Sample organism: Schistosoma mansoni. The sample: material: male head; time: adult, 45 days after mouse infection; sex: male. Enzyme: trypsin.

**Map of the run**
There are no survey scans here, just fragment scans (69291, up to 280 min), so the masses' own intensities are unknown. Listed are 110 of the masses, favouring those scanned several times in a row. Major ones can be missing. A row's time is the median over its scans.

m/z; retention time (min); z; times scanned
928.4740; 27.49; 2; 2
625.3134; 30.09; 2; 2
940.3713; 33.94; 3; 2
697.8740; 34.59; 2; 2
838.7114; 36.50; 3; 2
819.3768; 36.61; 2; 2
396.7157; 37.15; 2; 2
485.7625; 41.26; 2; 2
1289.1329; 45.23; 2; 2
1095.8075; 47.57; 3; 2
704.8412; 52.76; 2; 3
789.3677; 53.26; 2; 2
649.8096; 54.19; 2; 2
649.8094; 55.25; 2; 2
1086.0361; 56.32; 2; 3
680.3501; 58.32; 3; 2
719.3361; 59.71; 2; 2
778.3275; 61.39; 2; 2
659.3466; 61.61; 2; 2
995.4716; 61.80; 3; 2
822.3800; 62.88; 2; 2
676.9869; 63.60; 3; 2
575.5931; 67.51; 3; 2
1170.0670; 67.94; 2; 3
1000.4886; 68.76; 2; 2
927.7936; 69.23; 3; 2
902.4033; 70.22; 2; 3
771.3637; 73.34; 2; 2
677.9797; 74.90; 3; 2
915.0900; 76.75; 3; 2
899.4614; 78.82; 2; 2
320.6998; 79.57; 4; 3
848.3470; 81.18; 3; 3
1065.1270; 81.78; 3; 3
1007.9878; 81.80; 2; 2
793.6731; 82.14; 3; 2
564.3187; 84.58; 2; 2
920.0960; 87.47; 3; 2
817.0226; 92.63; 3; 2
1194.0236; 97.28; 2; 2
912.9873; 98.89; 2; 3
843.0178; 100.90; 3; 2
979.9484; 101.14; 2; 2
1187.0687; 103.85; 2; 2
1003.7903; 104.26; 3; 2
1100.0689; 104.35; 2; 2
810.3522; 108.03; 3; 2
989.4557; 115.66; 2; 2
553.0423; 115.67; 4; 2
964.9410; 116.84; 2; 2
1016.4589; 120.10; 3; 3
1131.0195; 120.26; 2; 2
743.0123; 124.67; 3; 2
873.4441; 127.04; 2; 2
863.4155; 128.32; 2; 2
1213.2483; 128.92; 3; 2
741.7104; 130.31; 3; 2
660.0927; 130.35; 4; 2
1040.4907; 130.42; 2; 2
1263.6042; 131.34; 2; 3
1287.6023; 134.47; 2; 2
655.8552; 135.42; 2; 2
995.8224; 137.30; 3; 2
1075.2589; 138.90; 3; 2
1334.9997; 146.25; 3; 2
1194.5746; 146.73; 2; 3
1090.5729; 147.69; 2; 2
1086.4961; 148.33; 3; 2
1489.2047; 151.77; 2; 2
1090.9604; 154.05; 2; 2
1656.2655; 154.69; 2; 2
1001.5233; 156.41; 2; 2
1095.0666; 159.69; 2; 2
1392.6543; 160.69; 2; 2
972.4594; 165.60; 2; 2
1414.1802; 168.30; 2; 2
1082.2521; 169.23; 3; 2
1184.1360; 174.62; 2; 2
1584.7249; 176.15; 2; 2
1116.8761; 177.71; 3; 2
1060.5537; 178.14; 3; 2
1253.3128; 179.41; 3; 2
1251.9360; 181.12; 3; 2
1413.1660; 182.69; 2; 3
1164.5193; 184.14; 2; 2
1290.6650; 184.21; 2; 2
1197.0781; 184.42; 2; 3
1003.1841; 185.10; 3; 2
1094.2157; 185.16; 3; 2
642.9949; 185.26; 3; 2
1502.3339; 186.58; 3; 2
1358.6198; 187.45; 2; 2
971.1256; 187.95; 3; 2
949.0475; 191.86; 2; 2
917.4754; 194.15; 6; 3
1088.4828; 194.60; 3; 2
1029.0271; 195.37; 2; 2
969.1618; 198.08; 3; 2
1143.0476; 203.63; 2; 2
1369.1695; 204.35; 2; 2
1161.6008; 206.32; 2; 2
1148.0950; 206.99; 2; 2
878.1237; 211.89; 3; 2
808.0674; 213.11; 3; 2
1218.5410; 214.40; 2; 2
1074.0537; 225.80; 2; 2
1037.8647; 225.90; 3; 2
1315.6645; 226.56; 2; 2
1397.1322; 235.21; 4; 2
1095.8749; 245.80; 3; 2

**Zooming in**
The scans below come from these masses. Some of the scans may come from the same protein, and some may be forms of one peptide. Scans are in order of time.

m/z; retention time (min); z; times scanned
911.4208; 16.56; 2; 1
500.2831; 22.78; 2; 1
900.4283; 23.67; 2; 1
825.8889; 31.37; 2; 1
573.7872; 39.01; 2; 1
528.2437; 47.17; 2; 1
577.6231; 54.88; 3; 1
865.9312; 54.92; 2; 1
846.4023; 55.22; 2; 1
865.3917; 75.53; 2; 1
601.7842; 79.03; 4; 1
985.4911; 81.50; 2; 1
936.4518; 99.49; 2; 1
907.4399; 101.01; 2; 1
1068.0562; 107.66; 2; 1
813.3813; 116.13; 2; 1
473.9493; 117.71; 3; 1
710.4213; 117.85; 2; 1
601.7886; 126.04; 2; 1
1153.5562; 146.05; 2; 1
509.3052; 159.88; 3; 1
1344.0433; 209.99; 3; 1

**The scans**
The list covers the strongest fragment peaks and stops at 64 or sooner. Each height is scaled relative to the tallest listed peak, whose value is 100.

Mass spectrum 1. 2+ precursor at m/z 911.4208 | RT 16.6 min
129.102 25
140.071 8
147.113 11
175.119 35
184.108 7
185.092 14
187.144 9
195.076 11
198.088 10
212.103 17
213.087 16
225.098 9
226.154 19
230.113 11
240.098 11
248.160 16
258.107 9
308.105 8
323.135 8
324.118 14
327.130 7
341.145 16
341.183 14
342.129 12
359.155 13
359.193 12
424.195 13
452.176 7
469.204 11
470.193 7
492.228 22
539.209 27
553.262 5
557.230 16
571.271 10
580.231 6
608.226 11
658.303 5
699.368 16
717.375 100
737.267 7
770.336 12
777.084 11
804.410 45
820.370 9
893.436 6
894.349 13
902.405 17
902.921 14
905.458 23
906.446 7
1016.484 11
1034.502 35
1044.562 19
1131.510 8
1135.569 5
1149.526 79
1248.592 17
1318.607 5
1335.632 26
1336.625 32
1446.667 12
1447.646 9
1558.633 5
Proposed peptides:
* QTEQSVDETSPKDETK: near certain, 99%
Source protein: LLGL domain-containing protein (A0A5K4FD99)
Peak assignments: 129.102: y(1)-H2O | 147.113: y(1) | 185.092: SP internal | 212.103: b(2)-H2O | 213.087: b(2)-NH3 | 226.154: PK internal | 230.113: b(2) | 240.098: EQ-H2O internal | 248.160: y(2) | 258.107: EQ internal | 341.145: b(3)-H2O | 341.183: PKD internal | 342.129: b(3)-NH3 | 359.155: b(3) | 359.193: y(3)-H2O | 469.204: b(4)-H2O | 470.193: b(4)-NH3 | 492.228: y(4) | 571.271: PKDET internal | 699.368: y(6)-H2O | 717.375: y(6) | 770.336: b(7)-H2O | 804.410: y(7) | 902.405: p-H2O++ | 905.458: y(8) | 1016.484: y(9)-H2O | 1034.502: y(9) | 1131.510: y(10)-H2O | 1149.526: y(10) | 1248.592: y(11) | 1318.607: y(12)-NH3 | 1335.632: y(12) | 1336.625: y(12) isotope | 1446.667: y(13)-NH3

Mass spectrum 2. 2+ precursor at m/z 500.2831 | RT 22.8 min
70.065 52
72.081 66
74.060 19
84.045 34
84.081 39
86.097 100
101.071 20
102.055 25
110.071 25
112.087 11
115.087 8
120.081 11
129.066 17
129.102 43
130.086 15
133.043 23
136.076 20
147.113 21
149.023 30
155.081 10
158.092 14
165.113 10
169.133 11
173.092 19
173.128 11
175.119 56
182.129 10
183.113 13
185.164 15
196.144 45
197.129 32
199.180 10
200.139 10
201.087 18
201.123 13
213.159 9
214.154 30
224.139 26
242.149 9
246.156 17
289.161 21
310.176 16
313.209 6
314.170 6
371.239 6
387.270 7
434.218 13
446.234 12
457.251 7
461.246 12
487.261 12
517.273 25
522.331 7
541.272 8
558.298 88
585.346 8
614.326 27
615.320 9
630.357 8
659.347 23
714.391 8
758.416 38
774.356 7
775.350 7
Proposed peptides:
* QLVTPGTQR: near certain, 99%
Source protein: Eukaryotic translation initiation factor 3 subunit E (A0A3Q0KTK9)
Peak assignments: 70.065: Imm-P | 72.081: Imm-V | 74.060: Imm-T | 84.045: Imm-Q-NH3 | 86.097: Imm-L/I | 101.071: a(1) | 112.087: Imm-R-NH3 | 155.081: PG internal | 158.092: y(1)-NH3 | 173.128: VT-CO internal | 175.119: y(1) | 183.113: VT-H2O internal | 185.164: LV-CO internal | 201.123: VT internal | 213.159: LV internal | 214.154: a(2) | 224.139: b(2)-H2O | 242.149: b(2) | 461.246: y(4) | 541.272: y(5)-NH3 | 558.298: y(5) | 659.347: y(6) | 758.416: y(7)

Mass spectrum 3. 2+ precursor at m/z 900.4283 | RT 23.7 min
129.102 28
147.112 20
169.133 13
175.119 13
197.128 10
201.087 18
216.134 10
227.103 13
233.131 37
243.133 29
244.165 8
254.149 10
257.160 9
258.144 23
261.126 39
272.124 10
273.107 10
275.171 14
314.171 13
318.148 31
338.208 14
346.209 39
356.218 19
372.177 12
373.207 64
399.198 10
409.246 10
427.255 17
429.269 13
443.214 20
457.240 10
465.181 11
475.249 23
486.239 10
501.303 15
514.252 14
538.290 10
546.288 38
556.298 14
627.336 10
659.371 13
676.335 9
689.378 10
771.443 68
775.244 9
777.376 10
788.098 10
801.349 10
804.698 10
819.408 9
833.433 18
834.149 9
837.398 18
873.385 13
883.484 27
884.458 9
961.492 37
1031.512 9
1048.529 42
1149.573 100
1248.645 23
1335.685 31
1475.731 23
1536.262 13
Proposed peptides:
* M[+15.9949]LGM[+15.9949]SVTSGAGSTSKPEK: near certain, 99%
Source protein: LLGL domain-containing protein (A0A5K4FD99)
Peak assignments: 129.102: y(1)-H2O | 147.112: y(1) | 197.128: b(2)-CH4SO | 216.134: SK internal | 227.103: PE internal | 233.131: a(2) | 254.149: b(3)-CH4SO | 258.144: y(2)-H2O | 261.126: b(2) | 318.148: b(3) | 373.207: y(3) | 465.181: b(4) | 501.303: y(4) | 689.378: y(6) | 833.433: y(8) | 961.492: y(10) | 1031.512: y(11)-NH3 | 1048.529: y(11) | 1149.573: y(12) | 1248.645: y(13) | 1335.685: y(14) | 1475.731: y(16)-CH4SO

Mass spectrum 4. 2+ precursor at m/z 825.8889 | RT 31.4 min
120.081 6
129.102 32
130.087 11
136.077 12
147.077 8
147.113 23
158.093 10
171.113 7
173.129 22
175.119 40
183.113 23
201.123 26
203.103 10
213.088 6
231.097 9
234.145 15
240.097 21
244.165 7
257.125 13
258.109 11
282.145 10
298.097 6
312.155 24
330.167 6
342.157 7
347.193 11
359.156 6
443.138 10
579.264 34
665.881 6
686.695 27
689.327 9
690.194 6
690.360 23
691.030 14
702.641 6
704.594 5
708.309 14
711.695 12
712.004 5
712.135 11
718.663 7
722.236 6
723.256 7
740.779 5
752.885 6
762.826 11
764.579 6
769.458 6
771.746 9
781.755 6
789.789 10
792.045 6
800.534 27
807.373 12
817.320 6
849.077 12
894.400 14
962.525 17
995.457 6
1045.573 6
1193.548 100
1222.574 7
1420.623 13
Proposed peptides:
* VTEQPTTSVESEESK: near certain, 99%
Source protein: LLGL domain-containing protein (A0A5K4FD99)
Peak assignments: 129.102: y(1)-H2O | 130.087: y(1)-NH3 | 147.113: y(1) | 173.129: a(2) | 183.113: b(2)-H2O | 201.123: b(2) | 234.145: y(2) | 312.155: b(3)-H2O | 330.167: b(3) | 359.156: TEQ internal | 579.264: y(5) | 708.309: y(6) | 807.373: y(7) | 894.400: y(8) | 995.457: y(9) | 1193.548: y(11)

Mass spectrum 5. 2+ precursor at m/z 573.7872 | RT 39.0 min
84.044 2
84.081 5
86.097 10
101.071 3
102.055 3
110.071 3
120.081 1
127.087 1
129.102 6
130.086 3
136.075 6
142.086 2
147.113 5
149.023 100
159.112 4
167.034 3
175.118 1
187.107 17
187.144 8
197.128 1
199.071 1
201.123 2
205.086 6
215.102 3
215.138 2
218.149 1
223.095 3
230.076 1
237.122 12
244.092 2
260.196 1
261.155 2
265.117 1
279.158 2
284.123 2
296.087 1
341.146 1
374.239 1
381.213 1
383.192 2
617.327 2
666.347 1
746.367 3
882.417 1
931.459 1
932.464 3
Proposed peptides:
* DVSVENENLK: near certain, 99%
Source protein: LLGL domain-containing protein (A0A5K4FD99)
Peak assignments: 84.044: Imm-E-H2O | 84.081: Imm-K-NH3 | 86.097: Imm-L/I | 102.055: Imm-E | 129.102: y(1)-H2O | 130.086: y(1)-NH3 | 147.113: y(1) | 187.107: a(2) | 215.102: b(2) | 260.196: y(2) | 284.123: b(3)-H2O | 374.239: y(3) | 383.192: b(4)-H2O | 617.327: y(5) | 746.367: y(6) | 932.464: y(8)

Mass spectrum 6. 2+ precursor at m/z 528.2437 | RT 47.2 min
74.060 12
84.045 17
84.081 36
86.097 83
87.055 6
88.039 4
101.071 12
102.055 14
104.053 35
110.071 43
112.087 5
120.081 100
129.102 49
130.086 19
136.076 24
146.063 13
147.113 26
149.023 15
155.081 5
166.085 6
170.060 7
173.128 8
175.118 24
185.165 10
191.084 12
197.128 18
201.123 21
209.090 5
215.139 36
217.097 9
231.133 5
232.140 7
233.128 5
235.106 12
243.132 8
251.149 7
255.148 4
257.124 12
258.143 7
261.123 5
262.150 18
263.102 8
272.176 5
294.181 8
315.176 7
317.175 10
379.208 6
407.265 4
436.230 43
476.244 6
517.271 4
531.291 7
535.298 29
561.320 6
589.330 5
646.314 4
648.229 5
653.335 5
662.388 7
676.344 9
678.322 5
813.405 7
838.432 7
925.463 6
Proposed peptides:
* FDFDGAQQK: near certain, 99%
Source protein: Eukaryotic translation initiation factor 3 subunit E (A0A3Q0KTK9)
Peak assignments: 84.045: Imm-Q-NH3 | 84.081: Imm-K-NH3 | 88.039: Imm-D | 101.071: Imm-Q | 120.081: Imm-F | 129.102: y(1)-H2O | 130.086: y(1)-NH3 | 147.113: y(1) | 235.106: a(2) | 258.143: y(2)-NH3 | 263.102: b(2) | 531.291: y(5) | 646.314: y(6)

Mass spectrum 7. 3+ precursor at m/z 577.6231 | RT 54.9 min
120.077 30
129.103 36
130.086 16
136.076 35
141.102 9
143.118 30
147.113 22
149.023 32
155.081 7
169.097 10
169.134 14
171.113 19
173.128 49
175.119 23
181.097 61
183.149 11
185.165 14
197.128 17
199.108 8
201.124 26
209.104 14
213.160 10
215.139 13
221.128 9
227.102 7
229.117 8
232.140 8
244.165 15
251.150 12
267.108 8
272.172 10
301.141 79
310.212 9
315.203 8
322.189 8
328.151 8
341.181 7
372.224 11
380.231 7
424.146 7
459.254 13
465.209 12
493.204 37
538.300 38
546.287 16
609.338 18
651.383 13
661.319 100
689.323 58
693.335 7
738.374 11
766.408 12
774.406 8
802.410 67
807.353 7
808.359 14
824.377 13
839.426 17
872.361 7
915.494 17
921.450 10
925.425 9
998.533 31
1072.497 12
Proposed peptides:
* SIIHAHFTYDSSGPAK: near certain, 99%
Source protein: LLGL domain-containing protein (A0A5K4FD99)
Peak assignments: 129.103: y(1)-H2O | 130.086: y(1)-NH3 | 136.076: Imm-Y | 147.113: y(1) | 173.128: a(2) | 201.124: b(2) | 221.128: y(5)-H2O++ | 315.203: y(3) | 322.189: IHA internal | 372.224: y(4) | 459.254: y(5) | 546.287: y(6) | 661.319: y(7) | 807.353: y(8)-NH3 | 824.377: y(8) | 925.425: y(9) | 1072.497: y(10)

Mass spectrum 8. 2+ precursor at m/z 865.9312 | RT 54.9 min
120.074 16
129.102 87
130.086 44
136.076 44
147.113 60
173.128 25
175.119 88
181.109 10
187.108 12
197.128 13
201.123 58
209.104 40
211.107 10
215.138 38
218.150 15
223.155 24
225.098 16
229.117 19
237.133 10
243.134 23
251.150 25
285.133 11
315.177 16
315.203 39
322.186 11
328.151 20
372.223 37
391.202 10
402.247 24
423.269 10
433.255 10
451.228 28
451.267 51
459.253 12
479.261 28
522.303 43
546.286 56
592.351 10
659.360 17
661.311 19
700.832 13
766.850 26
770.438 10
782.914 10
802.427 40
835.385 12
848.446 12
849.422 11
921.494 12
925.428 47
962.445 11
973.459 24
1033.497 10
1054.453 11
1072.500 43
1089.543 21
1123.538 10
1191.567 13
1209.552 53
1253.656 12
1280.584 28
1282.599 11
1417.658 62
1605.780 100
The same neutral mass as scan 7, at another charge and at about the same time. The peaks in common include scan 7's y(1), y(3), y(4), y(5), y(6), y(7), y(9) and y(10).
Proposed peptides:
* SIIHAHFTYDSSGPAK: near certain, 99%
Source protein: LLGL domain-containing protein (A0A5K4FD99)
Peak assignments: 129.102: y(1)-H2O | 130.086: y(1)-NH3 | 136.076: Imm-Y | 147.113: y(1) | 173.128: a(2) | 181.109: HA-CO internal | 201.123: b(2) | 209.104: HA internal | 218.150: y(2) | 223.155: IH-CO internal | 251.150: IH internal | 285.133: HF internal | 315.203: y(3) | 322.186: IHA internal | 372.223: y(4) | 423.269: a(4) | 433.255: b(4)-H2O | 451.267: b(4) | 459.253: y(5) | 522.303: b(5) | 546.286: y(6) | 659.360: b(6) | 661.311: y(7) | 925.428: y(9) | 1072.500: y(10) | 1209.552: y(11) | 1280.584: y(12) | 1417.658: y(13)

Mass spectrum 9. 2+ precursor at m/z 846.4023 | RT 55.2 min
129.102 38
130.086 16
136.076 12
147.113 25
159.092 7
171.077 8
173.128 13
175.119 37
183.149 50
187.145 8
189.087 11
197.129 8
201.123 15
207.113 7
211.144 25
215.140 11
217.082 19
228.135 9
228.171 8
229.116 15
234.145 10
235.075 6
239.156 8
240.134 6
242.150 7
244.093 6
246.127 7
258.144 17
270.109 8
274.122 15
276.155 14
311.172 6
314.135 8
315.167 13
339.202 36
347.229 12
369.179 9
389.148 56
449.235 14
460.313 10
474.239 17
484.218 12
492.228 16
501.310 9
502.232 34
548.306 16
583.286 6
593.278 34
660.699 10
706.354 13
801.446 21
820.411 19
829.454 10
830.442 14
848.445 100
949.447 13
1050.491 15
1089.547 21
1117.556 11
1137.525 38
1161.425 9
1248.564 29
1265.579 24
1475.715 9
Proposed peptides:
* SEPLQSTENITTDEK: near certain, 99%
Source protein: LLGL domain-containing protein (A0A5K4FD99)
Peak assignments: 129.102: y(1)-H2O | 130.086: y(1)-NH3 | 147.113: y(1) | 189.087: a(2) | 217.082: b(2) | 258.144: y(2)-H2O | 276.155: y(2) | 314.135: b(3) | 339.202: PLQ internal | 492.228: y(4) | 593.278: y(5) | 706.354: y(6) | 820.411: y(7) | 949.447: y(8) | 1050.491: y(9) | 1137.525: y(10) | 1248.564: y(11)-NH3 | 1265.579: y(11) | 1475.715: y(13)

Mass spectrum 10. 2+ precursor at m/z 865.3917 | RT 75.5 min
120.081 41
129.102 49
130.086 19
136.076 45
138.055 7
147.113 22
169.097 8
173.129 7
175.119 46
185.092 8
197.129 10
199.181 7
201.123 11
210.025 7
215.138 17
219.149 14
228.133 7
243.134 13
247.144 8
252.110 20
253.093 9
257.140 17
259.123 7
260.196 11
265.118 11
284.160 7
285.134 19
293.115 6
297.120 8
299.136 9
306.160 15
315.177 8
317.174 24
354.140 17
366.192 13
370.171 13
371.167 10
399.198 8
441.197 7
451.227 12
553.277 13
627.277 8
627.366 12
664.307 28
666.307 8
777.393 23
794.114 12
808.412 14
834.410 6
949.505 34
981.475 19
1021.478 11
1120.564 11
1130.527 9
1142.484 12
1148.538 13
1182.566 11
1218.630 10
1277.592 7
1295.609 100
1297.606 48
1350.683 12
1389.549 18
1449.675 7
Proposed peptides: unknown

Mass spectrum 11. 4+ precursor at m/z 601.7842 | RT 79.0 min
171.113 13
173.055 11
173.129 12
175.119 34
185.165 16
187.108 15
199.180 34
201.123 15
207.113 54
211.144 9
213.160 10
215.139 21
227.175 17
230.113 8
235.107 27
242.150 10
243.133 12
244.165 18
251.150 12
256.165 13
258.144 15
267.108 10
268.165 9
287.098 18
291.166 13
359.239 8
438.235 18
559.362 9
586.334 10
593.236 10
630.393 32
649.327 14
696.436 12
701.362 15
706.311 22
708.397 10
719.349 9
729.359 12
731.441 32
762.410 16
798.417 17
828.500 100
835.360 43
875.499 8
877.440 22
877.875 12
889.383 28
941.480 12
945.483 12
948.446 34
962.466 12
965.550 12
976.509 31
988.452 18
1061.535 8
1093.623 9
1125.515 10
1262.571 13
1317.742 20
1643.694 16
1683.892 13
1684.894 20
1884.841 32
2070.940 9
Proposed peptides:
* YAVSVLQDHEHHVC[+57.0215]YQFGSK: near certain, 99%
Source protein: LLGL domain-containing protein (A0A5K4FD99)
Peak assignments: 207.113: a(2) | 235.107: b(2) | 258.144: AVS internal | 291.166: y(3) | 438.235: y(4) | 729.359: y(6) | 877.875: y(14)-NH3++ | 889.383: y(7) | 988.452: y(8) | 1125.515: y(9) | 1262.571: y(10) | 1643.694: y(13) | 1884.841: y(15) | 2070.940: y(17)
Further peaks fit a co-eluting peptide: AALLELC[+57.0215]EER [z=2] - 175.119: y(1) | 256.165: b(3) | 593.236: y(4) | 835.360: y(6) | 948.446: y(7)

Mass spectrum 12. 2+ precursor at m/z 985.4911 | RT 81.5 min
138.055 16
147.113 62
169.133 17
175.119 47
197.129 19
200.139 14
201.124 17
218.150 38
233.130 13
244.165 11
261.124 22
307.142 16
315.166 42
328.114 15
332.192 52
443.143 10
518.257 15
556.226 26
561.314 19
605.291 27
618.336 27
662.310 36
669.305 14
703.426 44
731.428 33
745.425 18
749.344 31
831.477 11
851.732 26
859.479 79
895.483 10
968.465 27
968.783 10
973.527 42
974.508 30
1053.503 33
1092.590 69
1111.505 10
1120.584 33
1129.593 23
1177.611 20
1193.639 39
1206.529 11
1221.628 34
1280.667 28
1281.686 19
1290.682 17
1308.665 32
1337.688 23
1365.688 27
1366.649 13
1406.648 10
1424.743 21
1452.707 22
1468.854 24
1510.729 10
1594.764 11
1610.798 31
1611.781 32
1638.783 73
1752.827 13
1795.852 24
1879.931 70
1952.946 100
Proposed peptides:
* RVTGFGLQNFTSGSGENAK: near certain, 99%
Source protein: LLGL domain-containing protein (A0A5K4FD99)
Peak assignments: 147.113: y(1) | 200.139: y(2)-H2O | 201.124: y(2)-NH3 | 218.150: y(2) | 315.166: y(3)-NH3 | 332.192: y(3) | 518.257: y(5) | 561.314: b(5) | 605.291: y(6) | 618.336: b(6) | 662.310: y(7) | 703.426: a(7) | 731.428: b(7) | 749.344: y(8) | 831.477: a(8) | 859.479: b(8) | 973.527: b(9) | 1092.590: a(10) | 1111.505: y(11) | 1120.584: b(10) | 1193.639: a(11) | 1221.628: b(11) | 1280.667: a(12) | 1308.665: b(12) | 1337.688: a(13) | 1365.688: b(13) | 1452.707: b(14) | 1610.798: a(16) | 1638.783: b(16) | 1752.827: b(17) | 1795.852: y(18)-H2O

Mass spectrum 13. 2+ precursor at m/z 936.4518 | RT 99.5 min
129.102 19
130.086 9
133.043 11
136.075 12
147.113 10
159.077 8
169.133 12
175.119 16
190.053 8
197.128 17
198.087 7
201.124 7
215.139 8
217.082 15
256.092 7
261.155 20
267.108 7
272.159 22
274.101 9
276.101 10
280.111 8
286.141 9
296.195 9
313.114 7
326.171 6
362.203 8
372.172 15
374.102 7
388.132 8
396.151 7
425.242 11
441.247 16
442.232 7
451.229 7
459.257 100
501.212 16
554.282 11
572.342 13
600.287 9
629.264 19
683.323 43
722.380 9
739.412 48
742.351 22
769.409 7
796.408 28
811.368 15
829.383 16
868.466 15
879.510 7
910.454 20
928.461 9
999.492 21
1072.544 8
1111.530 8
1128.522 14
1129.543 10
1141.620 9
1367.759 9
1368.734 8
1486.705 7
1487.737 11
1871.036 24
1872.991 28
Proposed peptides:
* TN[+0.9840]GC[+57.0215]APVVEEEIIPTNK: near certain, 98%
Source protein: LLGL domain-containing protein (A0A5K4FD99)
Peak assignments: 129.102: y(1)-H2O | 130.086: y(1)-NH3 | 133.043: Imm-C(cam) | 147.113: y(1) | 217.082: b(2) | 256.092: b(3)-H2O | 261.155: y(2) | 274.101: b(3) | 296.195: PVV internal | 362.203: y(3) | 388.132: EEE internal | 425.242: PVVE internal | 441.247: y(4)-H2O | 442.232: y(4)-NH3 | 459.257: y(4) | 554.282: PVVEE internal | 572.342: y(5) | 683.323: PVVEEE internal | 1072.544: y(9) | 1367.759: y(12)

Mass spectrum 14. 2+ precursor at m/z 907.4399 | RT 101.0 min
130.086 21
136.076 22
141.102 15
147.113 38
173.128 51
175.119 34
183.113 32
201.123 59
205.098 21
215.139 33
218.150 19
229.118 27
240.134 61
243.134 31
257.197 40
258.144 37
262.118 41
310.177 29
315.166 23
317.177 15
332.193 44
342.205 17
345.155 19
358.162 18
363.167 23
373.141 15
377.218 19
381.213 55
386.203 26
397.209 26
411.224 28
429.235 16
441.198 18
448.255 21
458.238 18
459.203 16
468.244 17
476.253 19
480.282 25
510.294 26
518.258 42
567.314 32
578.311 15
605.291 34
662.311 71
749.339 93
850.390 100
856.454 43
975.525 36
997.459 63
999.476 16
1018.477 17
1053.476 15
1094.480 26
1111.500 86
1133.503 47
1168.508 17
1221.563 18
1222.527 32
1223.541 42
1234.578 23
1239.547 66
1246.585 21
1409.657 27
Compared with scan 12, the neutral mass is about 156.10 Da lighter. Shared peaks include scan 12's y(1), y(2), y(3), y(5), y(6), y(7), y(8) and y(11).
Proposed peptides:
* VTGFGLQNFTSGSGENAK: near certain, 99%
Source protein: LLGL domain-containing protein (A0A5K4FD99)
Peak assignments: 130.086: y(1)-NH3 | 147.113: y(1) | 173.128: a(2) | 183.113: b(2)-H2O | 201.123: b(2) | 205.098: GF internal | 218.150: y(2) | 240.134: b(3)-H2O | 258.144: b(3) | 262.118: NF internal | 315.166: y(3)-NH3 | 332.193: y(3) | 345.155: NFT-H2O internal | 363.167: NFT internal | 518.258: y(5) | 605.291: y(6) | 662.311: y(7) | 749.339: y(8) | 850.390: y(9) | 997.459: y(10) | 1094.480: y(11)-NH3 | 1111.500: y(11) | 1222.527: y(12)-NH3 | 1223.541: y(12)-NH3 isotope | 1409.657: y(14)

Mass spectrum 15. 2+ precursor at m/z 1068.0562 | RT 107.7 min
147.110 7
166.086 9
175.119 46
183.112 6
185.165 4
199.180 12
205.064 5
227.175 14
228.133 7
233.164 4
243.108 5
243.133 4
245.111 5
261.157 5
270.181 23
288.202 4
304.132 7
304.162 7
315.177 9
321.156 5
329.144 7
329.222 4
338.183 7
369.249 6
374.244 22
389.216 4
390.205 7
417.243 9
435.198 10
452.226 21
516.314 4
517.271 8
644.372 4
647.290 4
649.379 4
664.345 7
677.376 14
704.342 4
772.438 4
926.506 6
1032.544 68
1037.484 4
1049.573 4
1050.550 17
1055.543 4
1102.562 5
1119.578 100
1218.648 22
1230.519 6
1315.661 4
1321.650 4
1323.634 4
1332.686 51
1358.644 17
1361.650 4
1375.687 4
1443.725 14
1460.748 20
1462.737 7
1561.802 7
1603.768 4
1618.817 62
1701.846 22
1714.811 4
Proposed peptides:
* GVIVM[+15.9949]GTQNVSPYQQVIER with an M+1 precursor: near certain, 99%
Source protein: Eukaryotic translation initiation factor 3 subunit E (A0A3Q0KTK9)
Peak assignments: 175.119: y(1) | 205.064: M[+15.9949]G internal | 228.133: QV internal | 243.108: QN internal | 243.133: IE internal | 270.181: b(3) | 304.132: VM[+15.9949]G internal | 304.162: y(2) | 369.249: b(4) | 417.243: y(3) | 516.314: y(4) | 644.372: y(5) | 772.438: y(6) | 1032.544: y(8) | 1102.562: b(11) | 1119.578: y(9) | 1218.648: y(10) | 1315.661: y(11)-NH3 | 1332.686: y(11) | 1443.725: y(12)-NH3 | 1460.748: y(12) | 1561.802: y(13) | 1701.846: y(15)-CH4SO

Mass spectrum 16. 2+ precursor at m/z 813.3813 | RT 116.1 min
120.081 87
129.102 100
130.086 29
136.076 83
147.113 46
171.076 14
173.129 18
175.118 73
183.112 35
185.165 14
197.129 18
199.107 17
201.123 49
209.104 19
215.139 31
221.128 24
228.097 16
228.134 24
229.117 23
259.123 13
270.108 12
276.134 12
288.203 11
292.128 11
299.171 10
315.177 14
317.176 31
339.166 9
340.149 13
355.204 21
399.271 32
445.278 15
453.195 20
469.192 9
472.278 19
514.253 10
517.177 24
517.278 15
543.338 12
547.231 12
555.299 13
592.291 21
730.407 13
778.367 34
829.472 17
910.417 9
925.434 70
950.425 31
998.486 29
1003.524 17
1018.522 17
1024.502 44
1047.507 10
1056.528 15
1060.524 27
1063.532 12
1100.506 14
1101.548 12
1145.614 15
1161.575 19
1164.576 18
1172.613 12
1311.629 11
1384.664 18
Proposed peptides:
* TFN[+0.9840]THVFWSIGC[+57.0215]R: very likely, 85%
* TFNTHVFWSIGC[+57.0215]R with an M+1 precursor: long shot, 5%
The extra dalton could be deamidation or an isotope peak.
Source protein: LLGL domain-containing protein (A0A5K4FD99)
Peak assignments (top candidate): 120.081: Imm-F | 175.118: y(1) | 221.128: a(2) | 592.291: y(5) | 778.367: y(6) | 925.434: y(7) | 1024.502: y(8) | 1161.575: y(9)

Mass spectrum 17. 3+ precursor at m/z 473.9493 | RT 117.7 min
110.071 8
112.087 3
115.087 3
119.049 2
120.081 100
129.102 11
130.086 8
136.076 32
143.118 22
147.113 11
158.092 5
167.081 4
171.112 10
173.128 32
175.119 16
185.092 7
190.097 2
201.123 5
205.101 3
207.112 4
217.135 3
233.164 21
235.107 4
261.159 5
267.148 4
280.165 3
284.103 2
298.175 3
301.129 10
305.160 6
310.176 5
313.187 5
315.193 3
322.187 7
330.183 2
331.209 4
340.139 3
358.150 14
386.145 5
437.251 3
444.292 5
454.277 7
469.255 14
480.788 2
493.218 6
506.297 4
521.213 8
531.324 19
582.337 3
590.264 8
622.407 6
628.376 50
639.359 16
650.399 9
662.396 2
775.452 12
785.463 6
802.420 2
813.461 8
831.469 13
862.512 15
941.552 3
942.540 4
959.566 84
Proposed peptides:
* LFSIPSLRPVYK: near certain, 99%
Source protein: LLGL domain-containing protein (A0A5K4FD99)
Peak assignments: 112.087: Imm-R-NH3 | 120.081: Imm-F | 129.102: y(1)-H2O | 130.086: y(1)-NH3 | 136.076: Imm-Y | 147.113: y(1) | 167.081: PS-H2O internal | 173.128: SI-CO internal | 185.092: PS internal | 201.123: SI internal | 207.112: FS-CO internal | 233.164: a(2) | 235.107: FS internal | 261.159: b(2) | 280.165: SIP-H2O internal | 298.175: SIP internal | 310.176: y(2) | 330.183: b(3)-H2O | 454.277: PSLR internal | 506.297: y(4) | 650.399: PSLRPV internal | 662.396: y(5) | 862.512: y(7) | 941.552: y(8)-H2O | 942.540: y(8)-NH3 | 959.566: y(8)

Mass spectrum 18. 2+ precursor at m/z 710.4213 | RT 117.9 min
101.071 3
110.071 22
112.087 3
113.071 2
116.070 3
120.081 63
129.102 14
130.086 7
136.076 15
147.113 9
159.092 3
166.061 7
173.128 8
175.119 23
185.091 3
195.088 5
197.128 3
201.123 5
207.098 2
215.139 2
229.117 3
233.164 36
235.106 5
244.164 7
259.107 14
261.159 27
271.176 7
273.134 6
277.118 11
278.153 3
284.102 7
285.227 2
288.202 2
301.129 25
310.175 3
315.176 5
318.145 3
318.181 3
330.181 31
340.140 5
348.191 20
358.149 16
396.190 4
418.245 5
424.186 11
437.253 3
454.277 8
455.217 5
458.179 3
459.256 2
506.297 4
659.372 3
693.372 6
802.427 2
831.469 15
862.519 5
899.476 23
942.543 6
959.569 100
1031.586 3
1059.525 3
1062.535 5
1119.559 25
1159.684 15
The same neutral mass as scan 17, at another charge and at about the same time. Recurring here: scan 17's b(2), y(1), y(2), y(4), y(7) and y(8).
Proposed peptides:
* LFSIPSLRPVYK: near certain, 99%
Source protein: LLGL domain-containing protein (A0A5K4FD99)
Peak assignments: 112.087: Imm-R-NH3 | 120.081: Imm-F | 129.102: y(1)-H2O | 130.086: y(1)-NH3 | 136.076: Imm-Y | 147.113: y(1) | 173.128: SI-CO internal | 185.091: PS internal | 197.128: PV internal | 201.123: SI internal | 233.164: a(2) | 235.106: FS internal | 261.159: b(2) | 310.175: y(2) | 330.181: b(3)-H2O | 348.191: b(3) | 454.277: PSLR internal | 506.297: y(4) | 862.519: y(7) | 942.543: y(8)-NH3 | 959.569: y(8) | 1159.684: y(10)

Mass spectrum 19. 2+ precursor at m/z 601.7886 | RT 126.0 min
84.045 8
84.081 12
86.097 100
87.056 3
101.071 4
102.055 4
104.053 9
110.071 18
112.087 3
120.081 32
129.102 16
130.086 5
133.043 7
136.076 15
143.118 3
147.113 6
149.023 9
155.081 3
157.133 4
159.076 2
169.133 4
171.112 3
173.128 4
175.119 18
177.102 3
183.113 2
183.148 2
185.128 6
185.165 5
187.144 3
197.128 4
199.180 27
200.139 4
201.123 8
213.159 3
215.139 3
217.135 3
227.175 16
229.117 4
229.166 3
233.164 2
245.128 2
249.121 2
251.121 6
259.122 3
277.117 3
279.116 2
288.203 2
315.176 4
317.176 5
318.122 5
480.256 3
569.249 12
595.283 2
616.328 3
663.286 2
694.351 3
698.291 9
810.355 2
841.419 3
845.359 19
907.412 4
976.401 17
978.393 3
Proposed peptides:
* LLMFESFC[+57.0215]R: near certain, 99%
Source protein: Eukaryotic translation initiation factor 3 subunit E (A0A3Q0KTK9)
Peak assignments: 84.045: Imm-E-H2O | 86.097: Imm-L/I | 102.055: Imm-E | 104.053: Imm-M | 112.087: Imm-R-NH3 | 120.081: Imm-F | 133.043: Imm-C(cam) | 175.119: y(1) | 199.180: a(2) | 227.175: b(2) | 249.121: FE-CO internal | 251.121: MF-CO internal | 277.117: FE internal | 279.116: MF internal | 318.122: y(2)-NH3 | 569.249: y(4) | 698.291: y(5) | 845.359: y(6) | 976.401: y(7)

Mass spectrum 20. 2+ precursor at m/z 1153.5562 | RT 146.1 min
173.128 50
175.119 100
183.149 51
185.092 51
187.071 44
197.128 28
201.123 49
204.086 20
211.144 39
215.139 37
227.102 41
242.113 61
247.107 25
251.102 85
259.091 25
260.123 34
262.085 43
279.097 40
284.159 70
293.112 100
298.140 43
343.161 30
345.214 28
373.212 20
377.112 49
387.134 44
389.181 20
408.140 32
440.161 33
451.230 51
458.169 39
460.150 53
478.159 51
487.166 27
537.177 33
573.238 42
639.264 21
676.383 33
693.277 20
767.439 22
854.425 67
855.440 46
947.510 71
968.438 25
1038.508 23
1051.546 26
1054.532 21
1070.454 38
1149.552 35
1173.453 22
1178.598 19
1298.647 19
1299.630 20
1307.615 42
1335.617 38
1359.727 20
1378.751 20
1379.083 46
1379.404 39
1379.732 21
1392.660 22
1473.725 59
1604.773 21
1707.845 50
Proposed peptides:
* M[+15.9949]NDTILENGQNIGDVTLDSIK: very likely, 90%
Source protein: LLGL domain-containing protein (A0A5K4FD99)
Peak assignments: 262.085: b(2) | 377.112: b(3) | 460.150: b(4)-H2O | 478.159: b(4) | 573.238: b(5)-H2O | 676.383: y(6) | 947.510: y(9) | 1359.727: y(13) | 1473.725: y(14)

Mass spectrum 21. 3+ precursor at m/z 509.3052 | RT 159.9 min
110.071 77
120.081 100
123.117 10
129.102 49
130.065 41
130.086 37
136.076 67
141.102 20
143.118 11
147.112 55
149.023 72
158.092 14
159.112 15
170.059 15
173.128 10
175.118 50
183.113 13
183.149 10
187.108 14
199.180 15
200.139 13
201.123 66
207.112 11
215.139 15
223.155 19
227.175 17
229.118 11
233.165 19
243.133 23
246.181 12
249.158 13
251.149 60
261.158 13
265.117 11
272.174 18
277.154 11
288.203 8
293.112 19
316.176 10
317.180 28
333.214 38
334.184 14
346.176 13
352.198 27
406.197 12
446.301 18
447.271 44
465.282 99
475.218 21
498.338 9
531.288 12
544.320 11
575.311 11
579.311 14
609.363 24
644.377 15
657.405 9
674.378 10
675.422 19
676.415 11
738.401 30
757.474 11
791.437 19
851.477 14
Proposed peptides:
* HLTLPLLEYISVK: near certain, 99%
Source protein: Eukaryotic translation initiation factor 3 subunit E (A0A3Q0KTK9)
Peak assignments: 110.071: Imm-H | 129.102: y(1)-H2O | 130.086: y(1)-NH3 | 136.076: Imm-Y | 147.112: y(1) | 159.112: SV-CO internal | 173.128: IS-CO internal | 183.113: IS-H2O internal | 187.108: SV internal | 199.180: LL-CO internal | 201.123: IS internal | 215.139: y(4)-NH3++ | 223.155: a(2) | 227.175: LL internal | 243.133: LE internal | 246.181: y(2) | 249.158: YI-CO internal | 251.149: b(2) | 265.117: EY-CO internal | 277.154: YI internal | 293.112: EY internal | 333.214: y(3) | 334.184: b(3)-H2O | 352.198: b(3) | 406.197: LEY internal | 446.301: y(4) | 447.271: b(4)-H2O | 465.282: b(4) | 544.320: b(5)-H2O | 609.363: y(5) | 657.405: b(6)-H2O | 675.422: b(6) | 738.401: y(6) | 851.477: y(7)

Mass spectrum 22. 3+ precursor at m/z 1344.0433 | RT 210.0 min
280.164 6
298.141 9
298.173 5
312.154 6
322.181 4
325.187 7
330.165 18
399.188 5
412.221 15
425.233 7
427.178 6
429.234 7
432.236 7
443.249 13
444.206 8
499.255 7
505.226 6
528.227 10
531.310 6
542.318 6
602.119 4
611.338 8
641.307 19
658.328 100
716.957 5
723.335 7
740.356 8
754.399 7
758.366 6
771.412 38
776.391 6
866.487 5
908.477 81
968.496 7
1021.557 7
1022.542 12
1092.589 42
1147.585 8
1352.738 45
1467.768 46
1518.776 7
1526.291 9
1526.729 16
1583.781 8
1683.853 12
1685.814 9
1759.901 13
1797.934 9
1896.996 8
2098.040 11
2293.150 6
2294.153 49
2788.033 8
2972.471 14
Proposed peptides:
* LLVSELNPIPSLNSSATPVSDVITDDFIAIHLPEWAR: very likely, 90%
Source protein: LLGL domain-containing protein (A0A5K4FD99)
Peak assignments: 280.164: IPS-H2O internal | 298.173: IPS internal | 312.154: SEL-H2O internal | 325.187: LNP internal | 330.165: SEL internal | 399.188: PVSD internal | 429.234: LVSE internal | 432.236: y(3) | 444.206: SELN internal | 542.318: b(5) | 611.338: PVSDVI internal | 641.307: y(5)-NH3 | 658.328: y(5) | 754.399: y(6)-NH3 | 771.412: y(6) | 866.487: b(8) | 908.477: y(7) | 1021.557: y(8) | 1092.589: y(9) | 1147.585: y(20)++ | 1352.738: y(11) | 1467.768: y(12) | 1526.291: y(28)++ | 1683.853: y(14) | 2098.040: y(18) | 2294.153: y(20)

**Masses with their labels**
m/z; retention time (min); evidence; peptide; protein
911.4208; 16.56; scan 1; QTEQSVDETSPKDETK; LLGL domain-containing protein (A0A5K4FD99)
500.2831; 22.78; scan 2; QLVTPGTQR; Eukaryotic translation initiation factor 3 subunit E (A0A3Q0KTK9)
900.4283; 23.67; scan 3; M[+15.9949]LGM[+15.9949]SVTSGAGSTSKPEK; LLGL domain-containing protein (A0A5K4FD99)
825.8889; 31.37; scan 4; VTEQPTTSVESEESK; LLGL domain-containing protein (A0A5K4FD99)
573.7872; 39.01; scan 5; DVSVENENLK; LLGL domain-containing protein (A0A5K4FD99)
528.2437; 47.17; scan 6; FDFDGAQQK; Eukaryotic translation initiation factor 3 subunit E (A0A3Q0KTK9)
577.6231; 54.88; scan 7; SIIHAHFTYDSSGPAK; LLGL domain-containing protein (A0A5K4FD99)
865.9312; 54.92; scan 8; SIIHAHFTYDSSGPAK; LLGL domain-containing protein (A0A5K4FD99)
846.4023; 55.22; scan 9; SEPLQSTENITTDEK; LLGL domain-containing protein (A0A5K4FD99)
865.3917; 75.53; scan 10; unassigned; -
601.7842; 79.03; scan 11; YAVSVLQDHEHHVC[+57.0215]YQFGSK; LLGL domain-containing protein (A0A5K4FD99)
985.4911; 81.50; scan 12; RVTGFGLQNFTSGSGENAK; LLGL domain-containing protein (A0A5K4FD99)
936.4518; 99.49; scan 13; TN[+0.9840]GC[+57.0215]APVVEEEIIPTNK; LLGL domain-containing protein (A0A5K4FD99)
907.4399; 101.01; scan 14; VTGFGLQNFTSGSGENAK; LLGL domain-containing protein (A0A5K4FD99)
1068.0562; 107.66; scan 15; GVIVM[+15.9949]GTQNVSPYQQVIER with an M+1 precursor; Eukaryotic translation initiation factor 3 subunit E (A0A3Q0KTK9)
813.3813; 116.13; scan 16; TFN[+0.9840]THVFWSIGC[+57.0215]R; LLGL domain-containing protein (A0A5K4FD99)
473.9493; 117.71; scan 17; LFSIPSLRPVYK; LLGL domain-containing protein (A0A5K4FD99)
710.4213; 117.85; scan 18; LFSIPSLRPVYK; LLGL domain-containing protein (A0A5K4FD99)
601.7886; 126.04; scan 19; LLMFESFC[+57.0215]R; Eukaryotic translation initiation factor 3 subunit E (A0A3Q0KTK9)
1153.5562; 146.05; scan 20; M[+15.9949]NDTILENGQNIGDVTLDSIK; LLGL domain-containing protein (A0A5K4FD99)
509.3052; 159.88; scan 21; HLTLPLLEYISVK; Eukaryotic translation initiation factor 3 subunit E (A0A3Q0KTK9)
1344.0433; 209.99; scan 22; LLVSELNPIPSLNSSATPVSDVITDDFIAIHLPEWAR; LLGL domain-containing protein (A0A5K4FD99)

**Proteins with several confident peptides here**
- Scans 1, 3, 4, 5, 7, 8, 9, 11, 12, 13, 14, 16, 17, 18, 20 and 22: 14 peptides of LLGL domain-containing protein (A0A5K4FD99). These scans cover residues 452-471, 816-831, 891-906, 929-943, 1110-1121, 1130-1147, 1175-1193, 1240-1289, 1294-1303 and 1312-1364 of its 1431 residues.
- Scans 2, 6, 15, 19 and 21: 5 peptides of Eukaryotic translation initiation factor 3 subunit E (A0A3Q0KTK9). These scans cover residues 17-29, 155-163, 306-314, 341-349 and 392-410 of its 444 residues.